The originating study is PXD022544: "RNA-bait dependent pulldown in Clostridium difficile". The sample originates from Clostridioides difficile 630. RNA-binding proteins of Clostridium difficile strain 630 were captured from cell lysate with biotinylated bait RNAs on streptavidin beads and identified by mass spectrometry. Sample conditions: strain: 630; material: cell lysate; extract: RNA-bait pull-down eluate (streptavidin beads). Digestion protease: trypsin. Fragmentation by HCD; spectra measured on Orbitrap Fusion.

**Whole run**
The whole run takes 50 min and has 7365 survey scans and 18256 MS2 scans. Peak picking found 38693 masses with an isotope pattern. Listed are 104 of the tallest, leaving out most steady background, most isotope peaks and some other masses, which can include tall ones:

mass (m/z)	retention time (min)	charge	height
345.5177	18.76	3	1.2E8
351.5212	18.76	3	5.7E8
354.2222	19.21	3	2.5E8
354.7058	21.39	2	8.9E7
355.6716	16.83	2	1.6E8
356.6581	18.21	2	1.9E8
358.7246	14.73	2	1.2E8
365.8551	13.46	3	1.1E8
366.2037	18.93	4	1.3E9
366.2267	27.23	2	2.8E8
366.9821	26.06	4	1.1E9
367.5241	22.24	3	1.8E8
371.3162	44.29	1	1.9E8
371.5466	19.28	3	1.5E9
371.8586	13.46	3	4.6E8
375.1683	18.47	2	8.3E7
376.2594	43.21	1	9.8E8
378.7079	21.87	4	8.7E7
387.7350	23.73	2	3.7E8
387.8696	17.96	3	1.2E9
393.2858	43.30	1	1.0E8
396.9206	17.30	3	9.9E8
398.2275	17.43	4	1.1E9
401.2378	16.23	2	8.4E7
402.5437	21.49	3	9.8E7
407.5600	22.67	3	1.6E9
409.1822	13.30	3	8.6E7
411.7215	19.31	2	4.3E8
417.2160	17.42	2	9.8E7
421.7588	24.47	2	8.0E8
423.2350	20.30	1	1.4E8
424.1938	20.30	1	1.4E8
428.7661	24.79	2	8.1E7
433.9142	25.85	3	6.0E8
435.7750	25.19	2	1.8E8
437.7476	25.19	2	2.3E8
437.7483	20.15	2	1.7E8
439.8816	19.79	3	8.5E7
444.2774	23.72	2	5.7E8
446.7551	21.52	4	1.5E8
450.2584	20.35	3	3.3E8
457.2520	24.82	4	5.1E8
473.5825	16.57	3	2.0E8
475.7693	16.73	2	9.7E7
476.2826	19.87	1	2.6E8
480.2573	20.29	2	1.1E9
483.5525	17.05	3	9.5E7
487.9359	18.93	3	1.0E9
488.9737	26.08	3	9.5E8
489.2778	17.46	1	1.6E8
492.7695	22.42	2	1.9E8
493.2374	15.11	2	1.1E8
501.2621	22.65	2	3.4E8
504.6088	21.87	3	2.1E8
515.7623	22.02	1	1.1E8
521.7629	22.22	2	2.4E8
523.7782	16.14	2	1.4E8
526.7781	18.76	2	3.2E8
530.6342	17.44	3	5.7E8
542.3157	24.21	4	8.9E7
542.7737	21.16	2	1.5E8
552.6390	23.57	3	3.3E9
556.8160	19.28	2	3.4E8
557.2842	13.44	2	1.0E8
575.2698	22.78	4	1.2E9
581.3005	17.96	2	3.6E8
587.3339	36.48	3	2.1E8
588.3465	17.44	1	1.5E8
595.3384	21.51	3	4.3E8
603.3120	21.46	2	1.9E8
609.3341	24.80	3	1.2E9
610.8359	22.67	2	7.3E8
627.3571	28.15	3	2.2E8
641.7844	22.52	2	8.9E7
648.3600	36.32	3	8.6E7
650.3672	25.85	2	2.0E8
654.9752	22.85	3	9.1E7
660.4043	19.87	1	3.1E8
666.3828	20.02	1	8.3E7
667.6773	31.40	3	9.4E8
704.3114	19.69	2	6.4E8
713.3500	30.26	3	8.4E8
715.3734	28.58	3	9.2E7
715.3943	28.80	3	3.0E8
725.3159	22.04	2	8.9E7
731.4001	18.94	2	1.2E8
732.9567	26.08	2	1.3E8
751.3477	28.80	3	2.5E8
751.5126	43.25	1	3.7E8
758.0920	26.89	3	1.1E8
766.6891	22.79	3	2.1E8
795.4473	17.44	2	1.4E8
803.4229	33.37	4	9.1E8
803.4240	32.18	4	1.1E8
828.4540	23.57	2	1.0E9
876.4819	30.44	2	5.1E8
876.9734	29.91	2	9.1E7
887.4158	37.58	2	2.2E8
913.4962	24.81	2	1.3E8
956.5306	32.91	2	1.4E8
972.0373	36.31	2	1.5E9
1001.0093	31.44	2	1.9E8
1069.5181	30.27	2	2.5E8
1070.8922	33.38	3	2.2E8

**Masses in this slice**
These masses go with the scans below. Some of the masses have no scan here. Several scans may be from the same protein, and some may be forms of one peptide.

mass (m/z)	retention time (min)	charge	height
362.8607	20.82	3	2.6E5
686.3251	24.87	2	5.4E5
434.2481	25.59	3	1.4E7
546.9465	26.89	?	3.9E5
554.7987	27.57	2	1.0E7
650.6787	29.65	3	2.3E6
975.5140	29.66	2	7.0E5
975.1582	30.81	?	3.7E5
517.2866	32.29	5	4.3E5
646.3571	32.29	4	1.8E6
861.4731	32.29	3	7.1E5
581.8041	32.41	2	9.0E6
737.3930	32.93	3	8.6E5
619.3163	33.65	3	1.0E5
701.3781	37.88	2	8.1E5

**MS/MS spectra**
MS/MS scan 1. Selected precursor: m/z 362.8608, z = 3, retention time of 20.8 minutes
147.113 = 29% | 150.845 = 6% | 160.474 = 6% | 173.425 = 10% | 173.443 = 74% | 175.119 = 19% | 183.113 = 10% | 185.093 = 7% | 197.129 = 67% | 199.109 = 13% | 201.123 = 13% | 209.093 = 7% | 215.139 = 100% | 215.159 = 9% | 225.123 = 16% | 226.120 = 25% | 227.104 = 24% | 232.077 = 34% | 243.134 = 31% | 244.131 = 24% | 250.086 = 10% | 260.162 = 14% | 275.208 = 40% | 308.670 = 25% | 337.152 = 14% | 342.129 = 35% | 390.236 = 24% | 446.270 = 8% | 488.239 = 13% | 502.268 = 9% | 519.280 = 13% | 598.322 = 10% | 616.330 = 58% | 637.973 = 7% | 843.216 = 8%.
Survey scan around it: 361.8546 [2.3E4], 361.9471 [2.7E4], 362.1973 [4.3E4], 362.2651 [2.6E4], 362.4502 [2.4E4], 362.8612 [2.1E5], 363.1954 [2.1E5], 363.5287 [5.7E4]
Sequence: LEIDPEDKK
How sure: 0.99
Protein: Alpha-subunit of electron transfer flavoprotein (etfA1, Q188I8)
What each peak is:
y1 147.113
PE-CO internal 199.109
PE-H2O internal 209.093
a2 215.139
b2-H2O 225.123
PE internal 227.104
b2 243.134
DK internal 244.131
y2 275.208
y5 2+ 308.670
DPE internal 342.129
y3 390.236
y4 519.280
y5-H2O 598.322
y5 616.330

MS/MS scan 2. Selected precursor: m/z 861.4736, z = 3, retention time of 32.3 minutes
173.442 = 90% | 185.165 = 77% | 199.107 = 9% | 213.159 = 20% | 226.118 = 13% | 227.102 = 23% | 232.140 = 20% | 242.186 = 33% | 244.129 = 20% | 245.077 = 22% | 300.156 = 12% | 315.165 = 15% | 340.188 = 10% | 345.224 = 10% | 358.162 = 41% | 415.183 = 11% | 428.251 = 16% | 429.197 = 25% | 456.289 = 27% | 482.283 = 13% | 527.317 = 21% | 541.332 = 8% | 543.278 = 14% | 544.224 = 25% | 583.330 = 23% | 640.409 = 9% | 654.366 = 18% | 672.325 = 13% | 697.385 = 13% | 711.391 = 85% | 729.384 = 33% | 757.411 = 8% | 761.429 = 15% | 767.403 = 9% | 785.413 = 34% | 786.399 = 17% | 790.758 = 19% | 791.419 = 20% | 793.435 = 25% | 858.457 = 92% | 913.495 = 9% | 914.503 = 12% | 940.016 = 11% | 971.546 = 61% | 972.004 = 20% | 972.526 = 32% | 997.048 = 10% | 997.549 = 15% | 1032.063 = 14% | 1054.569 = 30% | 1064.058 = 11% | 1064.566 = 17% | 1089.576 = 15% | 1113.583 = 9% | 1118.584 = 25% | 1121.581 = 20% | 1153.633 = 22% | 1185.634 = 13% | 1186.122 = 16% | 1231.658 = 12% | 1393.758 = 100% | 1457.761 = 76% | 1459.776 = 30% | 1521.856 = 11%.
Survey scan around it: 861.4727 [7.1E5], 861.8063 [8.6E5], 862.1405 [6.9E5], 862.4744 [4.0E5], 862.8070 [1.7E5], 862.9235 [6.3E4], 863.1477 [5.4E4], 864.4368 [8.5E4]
Sequence: VIKDAIDEIKPEIM[+15.9949]LFGATHIGR
How sure: 0.99
Protein: Alpha-subunit of electron transfer flavoprotein (etfA1, Q188I8)
What each peak is:
a2 185.165
PE-CO internal 199.107
b2 213.159
PE internal 227.102
y2 232.140
IK internal 242.186
KD internal 244.129
DE internal 245.077
DAI internal 300.156
KDA internal 315.165
PEI internal 340.188
y3 345.224
IDE internal 358.162
DAID internal 415.183
IKDA internal 428.251
AIDE internal 429.197
b4 456.289
y4 482.283
b5 527.317
y5 583.330
b6 640.409
y6 654.366
y13-CH4SO 2+ 697.385
y7 711.391
y13 2+ 729.384
y14-CH4SO 2+ 761.429
y21 3+ 790.758
y14 2+ 793.435
y8 858.457
y16 2+ 914.503
y9 971.546
y17 2+ 972.004
b9 997.549
y19-CH4SO 2+ 1032.063
y19 2+ 1064.058
y19 2+ 13C 1064.566
y20-CH4SO 2+ 1089.576
y10 1118.584
y20 2+ 1121.581
y21-CH4SO 2+ 1153.633
y21 2+ 1185.634
y11 1231.658
y13-CH4SO 1393.758
y13 1457.761
y14-CH4SO 1521.856

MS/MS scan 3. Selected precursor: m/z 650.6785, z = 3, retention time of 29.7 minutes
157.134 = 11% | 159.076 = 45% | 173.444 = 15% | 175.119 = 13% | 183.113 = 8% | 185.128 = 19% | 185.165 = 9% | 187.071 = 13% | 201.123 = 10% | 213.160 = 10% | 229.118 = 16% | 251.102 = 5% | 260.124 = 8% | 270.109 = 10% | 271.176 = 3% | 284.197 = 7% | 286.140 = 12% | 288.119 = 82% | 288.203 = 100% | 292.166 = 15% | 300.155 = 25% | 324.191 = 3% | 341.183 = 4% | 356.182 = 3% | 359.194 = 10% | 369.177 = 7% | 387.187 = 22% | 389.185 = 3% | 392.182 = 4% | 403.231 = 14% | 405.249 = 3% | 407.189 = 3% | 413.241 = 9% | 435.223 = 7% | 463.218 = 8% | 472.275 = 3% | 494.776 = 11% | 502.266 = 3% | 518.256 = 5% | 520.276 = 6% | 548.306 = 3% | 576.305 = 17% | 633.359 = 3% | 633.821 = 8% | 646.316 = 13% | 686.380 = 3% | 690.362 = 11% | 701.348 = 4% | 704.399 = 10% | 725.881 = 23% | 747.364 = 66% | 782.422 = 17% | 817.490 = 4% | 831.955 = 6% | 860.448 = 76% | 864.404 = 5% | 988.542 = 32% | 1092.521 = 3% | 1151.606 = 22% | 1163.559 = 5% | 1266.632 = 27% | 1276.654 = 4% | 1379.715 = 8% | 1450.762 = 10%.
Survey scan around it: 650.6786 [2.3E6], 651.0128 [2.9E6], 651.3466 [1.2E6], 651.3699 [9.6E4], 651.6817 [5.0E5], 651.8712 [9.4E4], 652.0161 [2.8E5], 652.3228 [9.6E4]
Sequence: TGEVIALDYKITQDDIR
How sure: 0.99
Protein: Alpha-subunit of electron transfer flavoprotein (etfA1, Q188I8)
What each peak is:
IA-CO internal 157.134
b2 159.076
y1 175.119
IA internal 185.128
VI-CO internal 185.165
GE internal 187.071
EV-CO internal 201.123
VI internal 213.160
EV internal 229.118
a3 260.124
b3-H2O 270.109
y2-NH3 271.176
VIA internal 284.197
GEV internal 286.140
b3 288.119
y2 288.203
YK internal 292.166
ALD internal 300.155
a4 359.194
b4-H2O 369.177
b4 387.187
LDY internal 392.182
y3 403.231
YKI internal 405.249
EVIA internal 413.241
ALDY internal 463.218
y8 2+ 494.776
y4 518.256
LDYK internal 520.276
y9 2+ 576.305
y10 2+ 633.821
y5 646.316
y11 2+ 690.362
y12 2+ 725.881
y6 747.364
y13 2+ 782.422
y14 2+ 831.955
y7 860.448
y8 988.542
y9 1151.606
y10 1266.632
y11 1379.715
y12 1450.762

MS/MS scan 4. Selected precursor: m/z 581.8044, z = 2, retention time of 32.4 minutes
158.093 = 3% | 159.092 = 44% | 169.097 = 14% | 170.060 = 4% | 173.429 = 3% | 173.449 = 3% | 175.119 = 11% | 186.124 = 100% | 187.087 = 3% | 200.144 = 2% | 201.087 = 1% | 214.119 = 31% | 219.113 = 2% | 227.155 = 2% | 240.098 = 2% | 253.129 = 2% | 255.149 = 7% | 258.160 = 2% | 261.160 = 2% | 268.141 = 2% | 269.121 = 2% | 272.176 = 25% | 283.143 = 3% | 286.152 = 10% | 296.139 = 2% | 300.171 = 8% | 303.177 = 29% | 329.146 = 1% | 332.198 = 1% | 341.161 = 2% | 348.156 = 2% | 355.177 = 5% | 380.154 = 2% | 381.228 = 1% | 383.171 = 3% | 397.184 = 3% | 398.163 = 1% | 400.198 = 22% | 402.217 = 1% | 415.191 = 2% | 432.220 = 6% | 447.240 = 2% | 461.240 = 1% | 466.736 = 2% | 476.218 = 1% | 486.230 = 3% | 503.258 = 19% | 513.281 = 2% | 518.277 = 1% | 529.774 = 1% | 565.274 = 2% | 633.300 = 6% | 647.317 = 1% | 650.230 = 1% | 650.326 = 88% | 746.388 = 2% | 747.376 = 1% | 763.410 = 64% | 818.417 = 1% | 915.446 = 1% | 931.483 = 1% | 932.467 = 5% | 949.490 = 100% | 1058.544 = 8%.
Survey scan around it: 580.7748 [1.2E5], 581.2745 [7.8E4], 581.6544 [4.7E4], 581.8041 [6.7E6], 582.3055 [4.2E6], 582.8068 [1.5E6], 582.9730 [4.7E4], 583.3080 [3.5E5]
Sequence: NVWIFAEQR
How sure: 0.99
Protein: Alpha-subunit of electron transfer flavoprotein (etfA1, Q188I8)
What each peak is:
y1-NH3 158.093
immonium W 159.092
y1 175.119
a2 186.124
AE internal 201.087
b2 214.119
FA internal 219.113
IF internal 261.160
WI-CO internal 272.176
y2-NH3 286.152
WI internal 300.171
y2 303.177
AEQ internal 329.146
IFA internal 332.198
FAE internal 348.156
b3-NH3 383.171
b3 400.198
y3-NH3 415.191
y3 432.220
WIF internal 447.240
IFAE internal 461.240
y7-NH3 2+ 466.736
FAEQ internal 476.218
y4-NH3 486.230
y4 503.258
b4 513.281
WIFA internal 518.277
y5-NH3 633.300
y5 650.326
y6-NH3 746.388
y6 763.410
y7-H2O 931.483
y7-NH3 932.467
y7 949.490

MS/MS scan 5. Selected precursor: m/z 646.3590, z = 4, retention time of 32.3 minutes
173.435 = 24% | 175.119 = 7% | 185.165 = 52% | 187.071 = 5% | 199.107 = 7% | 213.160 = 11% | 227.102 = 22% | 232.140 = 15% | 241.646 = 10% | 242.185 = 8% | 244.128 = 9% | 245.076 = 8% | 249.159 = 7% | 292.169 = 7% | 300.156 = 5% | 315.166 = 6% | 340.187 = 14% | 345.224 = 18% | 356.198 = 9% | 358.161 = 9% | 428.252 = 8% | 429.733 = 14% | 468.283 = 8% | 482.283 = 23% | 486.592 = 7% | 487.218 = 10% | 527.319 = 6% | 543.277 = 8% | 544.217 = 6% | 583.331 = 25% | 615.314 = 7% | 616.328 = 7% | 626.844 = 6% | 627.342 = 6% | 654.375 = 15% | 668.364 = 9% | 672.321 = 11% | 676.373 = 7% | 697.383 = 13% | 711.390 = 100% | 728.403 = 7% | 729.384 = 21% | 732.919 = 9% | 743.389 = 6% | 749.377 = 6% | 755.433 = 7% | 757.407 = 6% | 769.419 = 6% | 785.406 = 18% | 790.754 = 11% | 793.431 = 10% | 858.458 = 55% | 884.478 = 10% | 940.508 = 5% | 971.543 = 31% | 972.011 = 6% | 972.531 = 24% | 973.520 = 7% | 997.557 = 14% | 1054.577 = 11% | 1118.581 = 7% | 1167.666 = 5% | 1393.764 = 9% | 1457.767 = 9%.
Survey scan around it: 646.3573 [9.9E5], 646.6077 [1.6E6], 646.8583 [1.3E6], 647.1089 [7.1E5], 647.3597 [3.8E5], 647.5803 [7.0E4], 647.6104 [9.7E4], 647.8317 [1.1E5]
The same neutral mass as scan 2, in a different charge state and at about the same time. Recurring here: that scan's y8, y9, y10, y13, y13 2+, y14 2+, y17 2+ and y21 3+.
Sequence: VIKDAIDEIKPEIM[+15.9949]LFGATHIGR
How sure: 0.99
Protein: Alpha-subunit of electron transfer flavoprotein (etfA1, Q188I8)
What each peak is:
y1 175.119
a2 185.165
DA internal 187.071
PE-CO internal 199.107
b2 213.160
PE internal 227.102
y2 232.140
y4 2+ 241.646
IK internal 242.185
KD internal 244.128
DE internal 245.076
y5 2+ 292.169
DAI internal 300.156
KDA internal 315.166
PEI internal 340.187
y3 345.224
y7 2+ 356.198
IDE internal 358.161
IKDA internal 428.252
y8 2+ 429.733
EIKP internal 468.283
y4 482.283
y13 3+ 486.592
b5 527.319
y5 583.331
y11 2+ 616.328
y6 654.375
b12 2+ 676.373
y13-CH4SO 2+ 697.383
y7 711.390
y13 2+ 729.384
b13 2+ 732.919
b7 755.433
y21 3+ 790.754
y14 2+ 793.431
y8 858.458
b8 884.478
y9 971.543
y17 2+ 972.011
b9 997.557
y10-CH4SO 1054.577
y10 1118.581
y11-CH4SO 1167.666
y13-CH4SO 1393.764
y13 1457.767

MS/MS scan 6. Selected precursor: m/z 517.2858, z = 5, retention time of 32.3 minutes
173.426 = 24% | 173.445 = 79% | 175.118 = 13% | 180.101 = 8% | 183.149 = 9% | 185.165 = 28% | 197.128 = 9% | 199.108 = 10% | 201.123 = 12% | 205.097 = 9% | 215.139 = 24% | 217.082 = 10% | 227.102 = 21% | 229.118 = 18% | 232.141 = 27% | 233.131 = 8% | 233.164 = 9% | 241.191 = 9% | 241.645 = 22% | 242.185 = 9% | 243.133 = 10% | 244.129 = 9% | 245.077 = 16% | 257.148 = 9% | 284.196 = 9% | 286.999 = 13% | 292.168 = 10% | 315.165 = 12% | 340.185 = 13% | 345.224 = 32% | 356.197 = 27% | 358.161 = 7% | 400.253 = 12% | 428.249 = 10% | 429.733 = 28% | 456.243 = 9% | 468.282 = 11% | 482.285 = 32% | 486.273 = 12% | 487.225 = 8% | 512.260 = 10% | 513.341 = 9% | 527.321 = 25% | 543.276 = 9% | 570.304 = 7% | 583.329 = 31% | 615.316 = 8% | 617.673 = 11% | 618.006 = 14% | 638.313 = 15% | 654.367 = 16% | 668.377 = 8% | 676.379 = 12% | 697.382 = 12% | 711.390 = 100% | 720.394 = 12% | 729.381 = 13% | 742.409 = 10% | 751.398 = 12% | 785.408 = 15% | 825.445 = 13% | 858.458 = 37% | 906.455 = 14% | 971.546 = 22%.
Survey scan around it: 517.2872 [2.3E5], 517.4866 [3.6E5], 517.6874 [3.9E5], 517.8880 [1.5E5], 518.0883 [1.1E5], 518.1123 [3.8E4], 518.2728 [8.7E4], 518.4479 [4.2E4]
The same neutral mass as scan 2, at another charge and at about the same time. Shared peaks include scan 2's y3, y4, y5, y6, y7, y8, y9 and y13 2+.
Sequence: VIKDAIDEIKPEIM[+15.9949]LFGATHIGR
How sure: 0.99
Protein: Alpha-subunit of electron transfer flavoprotein (etfA1, Q188I8)
What each peak is:
y1 175.118
a2 185.165
PE-CO internal 199.108
ID-CO internal 201.123
FG internal 205.097
EI-CO internal 215.139
DE-CO internal 217.082
PE internal 227.102
ID internal 229.118
y2 232.141
y4-NH3 2+ 233.131
y4 2+ 241.645
IK internal 242.185
EI internal 243.133
KD internal 244.129
DE internal 245.077
y5 2+ 292.168
KDA internal 315.165
PEI internal 340.185
y3 345.224
y7 2+ 356.197
IDE internal 358.161
IKDA internal 428.249
y8 2+ 429.733
EIKP internal 468.282
y4 482.285
y9 2+ 486.273
PEIM[+15.9949] internal 487.225
b5 527.321
y5 583.329
y6 654.367
b12 2+ 676.379
y13-CH4SO 2+ 697.382
y7 711.390
y13 2+ 729.381
y8 858.458
y9 971.546

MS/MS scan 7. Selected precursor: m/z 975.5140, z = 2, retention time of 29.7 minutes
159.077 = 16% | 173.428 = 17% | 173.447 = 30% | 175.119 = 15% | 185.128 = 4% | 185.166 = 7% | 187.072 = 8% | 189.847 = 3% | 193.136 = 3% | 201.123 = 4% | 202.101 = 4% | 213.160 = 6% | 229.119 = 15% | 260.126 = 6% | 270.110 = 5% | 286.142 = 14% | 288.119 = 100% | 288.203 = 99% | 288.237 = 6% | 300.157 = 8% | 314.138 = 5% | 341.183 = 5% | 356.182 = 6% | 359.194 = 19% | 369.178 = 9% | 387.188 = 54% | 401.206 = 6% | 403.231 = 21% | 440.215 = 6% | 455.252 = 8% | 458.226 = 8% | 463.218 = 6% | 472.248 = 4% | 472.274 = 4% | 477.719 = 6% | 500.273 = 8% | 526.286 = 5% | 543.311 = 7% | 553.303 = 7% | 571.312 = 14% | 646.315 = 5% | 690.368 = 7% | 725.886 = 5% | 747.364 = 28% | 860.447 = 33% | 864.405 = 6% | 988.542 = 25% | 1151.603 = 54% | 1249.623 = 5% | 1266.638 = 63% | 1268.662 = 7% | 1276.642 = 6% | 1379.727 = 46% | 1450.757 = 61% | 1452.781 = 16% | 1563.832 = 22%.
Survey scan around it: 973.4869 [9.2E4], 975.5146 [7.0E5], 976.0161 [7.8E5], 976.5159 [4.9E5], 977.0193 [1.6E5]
Same neutral mass as scan 3, in a different charge state and at about the same time. Recurring here: that scan's y7, y8, y9, y10, y11, y11 2+, y12 and y12 2+.
Sequence: TGEVIALDYKITQDDIR
How sure: 0.99
Protein: Alpha-subunit of electron transfer flavoprotein (etfA1, Q188I8)
What each peak is:
b2 159.077
y1 175.119
IA internal 185.128
VI-CO internal 185.166
GE internal 187.072
EV-CO internal 201.123
VI internal 213.160
EV internal 229.119
a3 260.126
b3-H2O 270.110
GEV internal 286.142
b3 288.119
y2 288.203
ALD internal 300.157
a4 359.194
b4-H2O 369.178
b4 387.188
y3 403.231
ITQD internal 458.226
ALDY internal 463.218
a5 472.274
b5 500.273
a6 543.311
b6-H2O 553.303
b6 571.312
y5 646.315
y11 2+ 690.368
y12 2+ 725.886
y6 747.364
y7 860.447
y8 988.542
y9 1151.603
y10-NH3 1249.623
y10 1266.638
y11 1379.727
y12 1450.757
y13 1563.832

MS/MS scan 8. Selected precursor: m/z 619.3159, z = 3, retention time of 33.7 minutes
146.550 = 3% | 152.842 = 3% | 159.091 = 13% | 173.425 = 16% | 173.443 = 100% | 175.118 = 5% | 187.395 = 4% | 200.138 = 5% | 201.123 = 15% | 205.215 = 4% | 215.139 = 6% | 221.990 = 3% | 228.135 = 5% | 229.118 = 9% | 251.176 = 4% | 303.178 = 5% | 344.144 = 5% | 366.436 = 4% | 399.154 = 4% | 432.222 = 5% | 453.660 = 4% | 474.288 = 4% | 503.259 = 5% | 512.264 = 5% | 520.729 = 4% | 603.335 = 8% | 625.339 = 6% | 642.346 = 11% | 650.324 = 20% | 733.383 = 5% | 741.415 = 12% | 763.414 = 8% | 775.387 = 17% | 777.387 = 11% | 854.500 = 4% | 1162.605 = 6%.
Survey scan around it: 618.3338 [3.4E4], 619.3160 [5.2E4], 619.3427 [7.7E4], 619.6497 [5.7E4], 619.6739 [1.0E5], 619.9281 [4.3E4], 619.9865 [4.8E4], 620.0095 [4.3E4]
Against scan 4, this peptide measures about 693.33 Da heavier. Shared peaks include scan 4's y1, y2, y3, y4, y5 and y6.
Sequence: DLSSYKNVWIFAEQR
How sure: 0.99
Protein: Alpha-subunit of electron transfer flavoprotein (etfA1, Q188I8)
What each peak is:
immonium W 159.091
y1 175.118
a2 201.123
b2 229.118
y2 303.178
y3 432.222
y4 503.259
y5 650.324
y6 763.414
b13 2+ 777.387
y9 1162.605

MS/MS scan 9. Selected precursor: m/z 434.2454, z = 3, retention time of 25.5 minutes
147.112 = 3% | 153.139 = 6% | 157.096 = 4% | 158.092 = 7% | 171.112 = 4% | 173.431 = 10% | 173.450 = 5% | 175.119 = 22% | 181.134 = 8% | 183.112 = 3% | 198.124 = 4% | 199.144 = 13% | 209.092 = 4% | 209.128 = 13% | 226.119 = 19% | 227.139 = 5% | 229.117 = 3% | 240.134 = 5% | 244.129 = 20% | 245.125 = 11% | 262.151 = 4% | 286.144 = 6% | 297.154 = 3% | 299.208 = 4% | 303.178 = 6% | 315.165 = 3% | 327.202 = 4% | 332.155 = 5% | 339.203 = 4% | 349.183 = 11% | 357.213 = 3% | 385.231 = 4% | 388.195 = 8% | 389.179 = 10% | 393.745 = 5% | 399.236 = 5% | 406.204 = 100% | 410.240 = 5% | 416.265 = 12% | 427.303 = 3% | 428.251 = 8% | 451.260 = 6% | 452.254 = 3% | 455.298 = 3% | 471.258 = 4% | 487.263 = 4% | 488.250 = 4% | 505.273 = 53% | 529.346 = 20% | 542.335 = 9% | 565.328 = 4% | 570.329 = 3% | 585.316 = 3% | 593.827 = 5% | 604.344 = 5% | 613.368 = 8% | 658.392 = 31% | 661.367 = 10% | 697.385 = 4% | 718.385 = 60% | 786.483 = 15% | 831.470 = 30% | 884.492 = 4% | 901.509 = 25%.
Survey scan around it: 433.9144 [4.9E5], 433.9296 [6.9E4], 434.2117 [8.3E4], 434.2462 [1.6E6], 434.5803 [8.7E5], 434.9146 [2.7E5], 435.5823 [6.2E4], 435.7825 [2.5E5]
Sequence: [+42.0106]-LADKLGGVVGSSR
How sure: 0.90
Protein: Alpha-subunit of electron transfer flavoprotein (etfA1, Q188I8)
What each peak is:
GV internal 157.096
y1-NH3 158.092
LG internal 171.112
y1 175.119
a2 199.144
b2-H2O 209.128
b2 227.139
DK internal 244.129
y2-NH3 245.125
y2 262.151
KLG internal 299.208
ADK internal 315.165
LGGV internal 327.202
y3-NH3 332.155
y3 349.183
DKL internal 357.213
y4-H2O 388.195
y4-NH3 389.179
y4 406.204
ADKL internal 428.251
b4-H2O 452.254
y5-H2O 487.263
y5-NH3 488.250
y5 505.273
y6 604.344
y7 661.367
b7 697.385
y8 718.385
y9 831.470

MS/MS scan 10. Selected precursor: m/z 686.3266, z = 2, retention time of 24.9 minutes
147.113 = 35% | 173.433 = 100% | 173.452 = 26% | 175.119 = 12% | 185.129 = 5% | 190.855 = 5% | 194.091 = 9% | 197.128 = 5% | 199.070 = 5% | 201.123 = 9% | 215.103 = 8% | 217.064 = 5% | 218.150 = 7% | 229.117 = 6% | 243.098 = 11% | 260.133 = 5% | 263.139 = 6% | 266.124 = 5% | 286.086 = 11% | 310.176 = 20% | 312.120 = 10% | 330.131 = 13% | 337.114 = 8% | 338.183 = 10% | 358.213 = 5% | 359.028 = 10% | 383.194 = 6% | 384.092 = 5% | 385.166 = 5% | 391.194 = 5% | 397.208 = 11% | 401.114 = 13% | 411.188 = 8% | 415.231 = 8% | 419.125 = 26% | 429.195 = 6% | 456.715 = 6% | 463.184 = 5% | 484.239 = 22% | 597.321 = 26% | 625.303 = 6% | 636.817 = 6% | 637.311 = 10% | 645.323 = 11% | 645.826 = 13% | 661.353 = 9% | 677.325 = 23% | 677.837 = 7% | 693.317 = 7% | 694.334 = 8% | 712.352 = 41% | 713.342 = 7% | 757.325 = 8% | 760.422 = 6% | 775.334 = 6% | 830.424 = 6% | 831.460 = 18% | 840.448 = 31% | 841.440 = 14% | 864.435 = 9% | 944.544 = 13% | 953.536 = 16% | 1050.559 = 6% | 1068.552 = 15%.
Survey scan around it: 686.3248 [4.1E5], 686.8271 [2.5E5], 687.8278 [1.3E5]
Sequence: [+42.0106]-M[+15.9949]NDIKDLSSYK
How sure: 0.99
Protein: Alpha-subunit of electron transfer flavoprotein (etfA1, Q188I8)
What each peak is:
y1 147.113
b2-H2O 286.086
y2 310.176
y3 397.208
b3-H2O 401.114
b3 419.125
y4 484.239
y5 597.321
prec-H2O 2+ 677.325
y6-H2O 694.334
y6 712.352
b6-H2O 757.325
b6 775.334
y7 840.448
y8 953.536
y9-H2O 1050.559
y9 1068.552

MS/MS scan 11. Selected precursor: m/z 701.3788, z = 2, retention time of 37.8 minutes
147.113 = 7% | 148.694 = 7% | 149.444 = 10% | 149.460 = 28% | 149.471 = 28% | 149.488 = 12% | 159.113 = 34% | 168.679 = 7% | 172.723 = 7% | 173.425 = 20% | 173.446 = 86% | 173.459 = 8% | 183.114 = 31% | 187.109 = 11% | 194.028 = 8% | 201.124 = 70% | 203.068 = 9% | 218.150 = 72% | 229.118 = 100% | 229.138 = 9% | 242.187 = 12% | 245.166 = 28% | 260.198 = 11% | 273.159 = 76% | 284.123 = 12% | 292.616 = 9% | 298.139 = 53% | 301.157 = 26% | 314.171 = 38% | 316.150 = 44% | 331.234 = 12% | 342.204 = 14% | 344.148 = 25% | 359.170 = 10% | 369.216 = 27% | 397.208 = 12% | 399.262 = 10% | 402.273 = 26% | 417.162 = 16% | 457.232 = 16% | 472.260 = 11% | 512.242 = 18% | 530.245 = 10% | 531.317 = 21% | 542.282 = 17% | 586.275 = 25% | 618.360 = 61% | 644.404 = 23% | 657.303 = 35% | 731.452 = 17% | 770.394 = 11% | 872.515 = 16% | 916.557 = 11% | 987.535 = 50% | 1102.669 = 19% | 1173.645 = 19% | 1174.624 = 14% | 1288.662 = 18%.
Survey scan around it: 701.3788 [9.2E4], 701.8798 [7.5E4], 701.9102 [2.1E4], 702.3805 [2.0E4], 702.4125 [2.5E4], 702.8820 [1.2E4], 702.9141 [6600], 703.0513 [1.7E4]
Sequence: LDSVDDLLEAIKA
How sure: 0.99
Protein: Alpha-subunit of electron transfer flavoprotein (etfA1, Q188I8)
What each peak is:
a2 201.124
y2 218.150
b2 229.118
b3-H2O 298.139
LEA internal 314.171
b3 316.150
y3 331.234
DLL internal 342.204
b4-H2O 397.208
y4 402.273
DSVD internal 417.162
DDLL internal 457.232
b5 530.245
y5 531.317
y6 644.404
y8 872.515
y9 987.535
y11 1173.645
y12 1288.662

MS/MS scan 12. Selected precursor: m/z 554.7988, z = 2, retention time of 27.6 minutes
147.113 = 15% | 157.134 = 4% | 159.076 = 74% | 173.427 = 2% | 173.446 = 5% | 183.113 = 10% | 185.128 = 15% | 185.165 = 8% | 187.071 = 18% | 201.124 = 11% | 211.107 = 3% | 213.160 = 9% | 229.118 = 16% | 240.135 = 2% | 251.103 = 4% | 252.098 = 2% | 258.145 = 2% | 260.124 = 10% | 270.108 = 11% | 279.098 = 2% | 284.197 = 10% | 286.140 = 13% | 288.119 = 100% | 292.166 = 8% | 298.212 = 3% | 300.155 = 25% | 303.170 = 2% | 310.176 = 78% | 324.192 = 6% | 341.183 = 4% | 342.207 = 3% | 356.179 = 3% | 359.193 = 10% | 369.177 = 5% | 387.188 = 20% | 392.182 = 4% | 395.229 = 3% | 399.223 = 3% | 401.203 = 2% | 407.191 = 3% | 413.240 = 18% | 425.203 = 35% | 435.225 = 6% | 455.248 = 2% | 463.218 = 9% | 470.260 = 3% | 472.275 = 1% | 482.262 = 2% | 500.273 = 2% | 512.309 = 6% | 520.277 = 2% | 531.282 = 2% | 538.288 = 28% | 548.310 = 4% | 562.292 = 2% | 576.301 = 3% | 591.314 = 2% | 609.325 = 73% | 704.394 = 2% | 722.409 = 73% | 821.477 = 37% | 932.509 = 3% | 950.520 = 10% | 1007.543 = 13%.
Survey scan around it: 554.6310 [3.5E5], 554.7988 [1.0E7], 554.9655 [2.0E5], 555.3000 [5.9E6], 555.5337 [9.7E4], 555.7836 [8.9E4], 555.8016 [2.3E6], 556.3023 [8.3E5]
Compared with scan 7, the neutral mass is about 841.43 Da lighter. Shared peaks include scan 7's b2, b3, b4 and b5. Moved by the same mass: that scan's y8 to 147.113 (y1 here), y9 to 310.176 (y2 here), y10 to 425.203 (y3 here), y11 to 538.288 (y4 here), y12 to 609.325 (y5 here).
Sequence: TGEVIALDYK
How sure: 0.99
Protein: Alpha-subunit of electron transfer flavoprotein (etfA1, Q188I8)
What each peak is:
y1 147.113
IA-CO internal 157.134
b2 159.076
IA internal 185.128
VI-CO internal 185.165
GE internal 187.071
EV-CO internal 201.124
EV-H2O internal 211.107
VI internal 213.160
EV internal 229.118
DY-CO internal 251.103
a3 260.124
b3-H2O 270.108
DY internal 279.098
VIA internal 284.197
GEV internal 286.140
b3 288.119
y2-H2O 292.166
IAL internal 298.212
ALD internal 300.155
y2 310.176
a4 359.193
b4-H2O 369.177
b4 387.188
LDY internal 392.182
GEVI internal 399.223
y3-H2O 407.191
EVIA internal 413.240
y3 425.203
ALDY internal 463.218
a5 472.275
b5-H2O 482.262
b5 500.273
y4-H2O 520.277
y4 538.288
y5-H2O 591.314
y5 609.325
y6-H2O 704.394
y6 722.409
y7 821.477
y8-H2O 932.509
y8 950.520
y9 1007.543

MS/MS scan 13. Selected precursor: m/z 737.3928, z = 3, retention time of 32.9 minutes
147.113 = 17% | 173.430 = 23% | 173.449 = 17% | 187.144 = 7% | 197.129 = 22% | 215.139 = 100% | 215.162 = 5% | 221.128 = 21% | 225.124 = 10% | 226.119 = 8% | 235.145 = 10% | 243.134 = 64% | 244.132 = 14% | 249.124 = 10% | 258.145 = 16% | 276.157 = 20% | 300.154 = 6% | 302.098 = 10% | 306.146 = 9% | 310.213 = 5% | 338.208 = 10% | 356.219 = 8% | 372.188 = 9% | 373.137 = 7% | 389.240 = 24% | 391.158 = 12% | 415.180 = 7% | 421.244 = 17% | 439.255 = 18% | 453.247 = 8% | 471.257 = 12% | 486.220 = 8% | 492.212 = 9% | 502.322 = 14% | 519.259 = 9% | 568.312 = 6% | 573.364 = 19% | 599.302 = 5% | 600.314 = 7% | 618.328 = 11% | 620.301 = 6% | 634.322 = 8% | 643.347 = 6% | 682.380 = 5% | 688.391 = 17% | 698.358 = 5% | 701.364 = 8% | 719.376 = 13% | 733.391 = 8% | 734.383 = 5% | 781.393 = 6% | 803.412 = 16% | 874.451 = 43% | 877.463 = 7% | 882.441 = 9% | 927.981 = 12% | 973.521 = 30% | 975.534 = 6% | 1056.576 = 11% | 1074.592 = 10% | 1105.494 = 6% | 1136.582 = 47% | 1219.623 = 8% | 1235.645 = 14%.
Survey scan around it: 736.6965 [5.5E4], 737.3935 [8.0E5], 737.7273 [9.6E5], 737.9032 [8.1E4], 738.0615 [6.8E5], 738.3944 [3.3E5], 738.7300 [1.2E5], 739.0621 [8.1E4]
Sequence: ELITFGADKVYVADDALLEK
How sure: 0.99
Protein: Alpha-subunit of electron transfer flavoprotein (etfA1, Q188I8)
What each peak is:
y1 147.113
a2 215.139
TF-CO internal 221.128
b2-H2O 225.124
b2 243.134
DK internal 244.132
TF internal 249.124
y2-H2O 258.145
y2 276.157
DAL internal 300.154
ADD internal 302.098
TFG internal 306.146
b3-H2O 338.208
b3 356.219
GADK internal 372.188
ADDA internal 373.137
y3 389.240
FGAD internal 391.158
DDAL internal 415.180
b4-H2O 439.255
y4 502.322
y5 573.364
y11 2+ 618.328
b6-H2O 643.347
y12 2+ 682.380
y6 688.391
y7 803.412
y8 874.451
y16 2+ 877.463
y17 2+ 927.981
y9 973.521
b9 975.534
b10-H2O 1056.576
b10 1074.592
y10 1136.582
b11-H2O 1219.623
y11 1235.645

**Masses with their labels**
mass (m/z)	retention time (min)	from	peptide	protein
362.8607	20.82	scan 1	LEIDPEDKK	etfA1
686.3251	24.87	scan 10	[+42.0106]-M[+15.9949]NDIKDLSSYK	etfA1
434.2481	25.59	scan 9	[+42.0106]-LADKLGGVVGSSR	etfA1
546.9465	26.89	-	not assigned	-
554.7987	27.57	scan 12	TGEVIALDYK	etfA1
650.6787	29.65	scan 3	TGEVIALDYKITQDDIR	etfA1
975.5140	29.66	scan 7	TGEVIALDYKITQDDIR	etfA1
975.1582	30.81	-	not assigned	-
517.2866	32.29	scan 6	VIKDAIDEIKPEIM[+15.9949]LFGATHIGR	etfA1
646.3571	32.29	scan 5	VIKDAIDEIKPEIM[+15.9949]LFGATHIGR	etfA1
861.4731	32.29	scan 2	VIKDAIDEIKPEIM[+15.9949]LFGATHIGR	etfA1
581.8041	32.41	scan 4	NVWIFAEQR	etfA1
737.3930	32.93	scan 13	ELITFGADKVYVADDALLEK	etfA1
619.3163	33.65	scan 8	DLSSYKNVWIFAEQR	etfA1
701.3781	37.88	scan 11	LDSVDDLLEAIKA	etfA1

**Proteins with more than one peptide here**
- Scans 1, 2, 3, 4, 5, 6, 7, 8, 9, 10, 11, 12 and 13: 10 peptides of Alpha-subunit of electron transfer flavoprotein (etfA1, Q188I8). These scans cover residues 1-20, 61-80, 89-111, 132-140, 183-199, 240-252 and 333-345 of its 345 residues.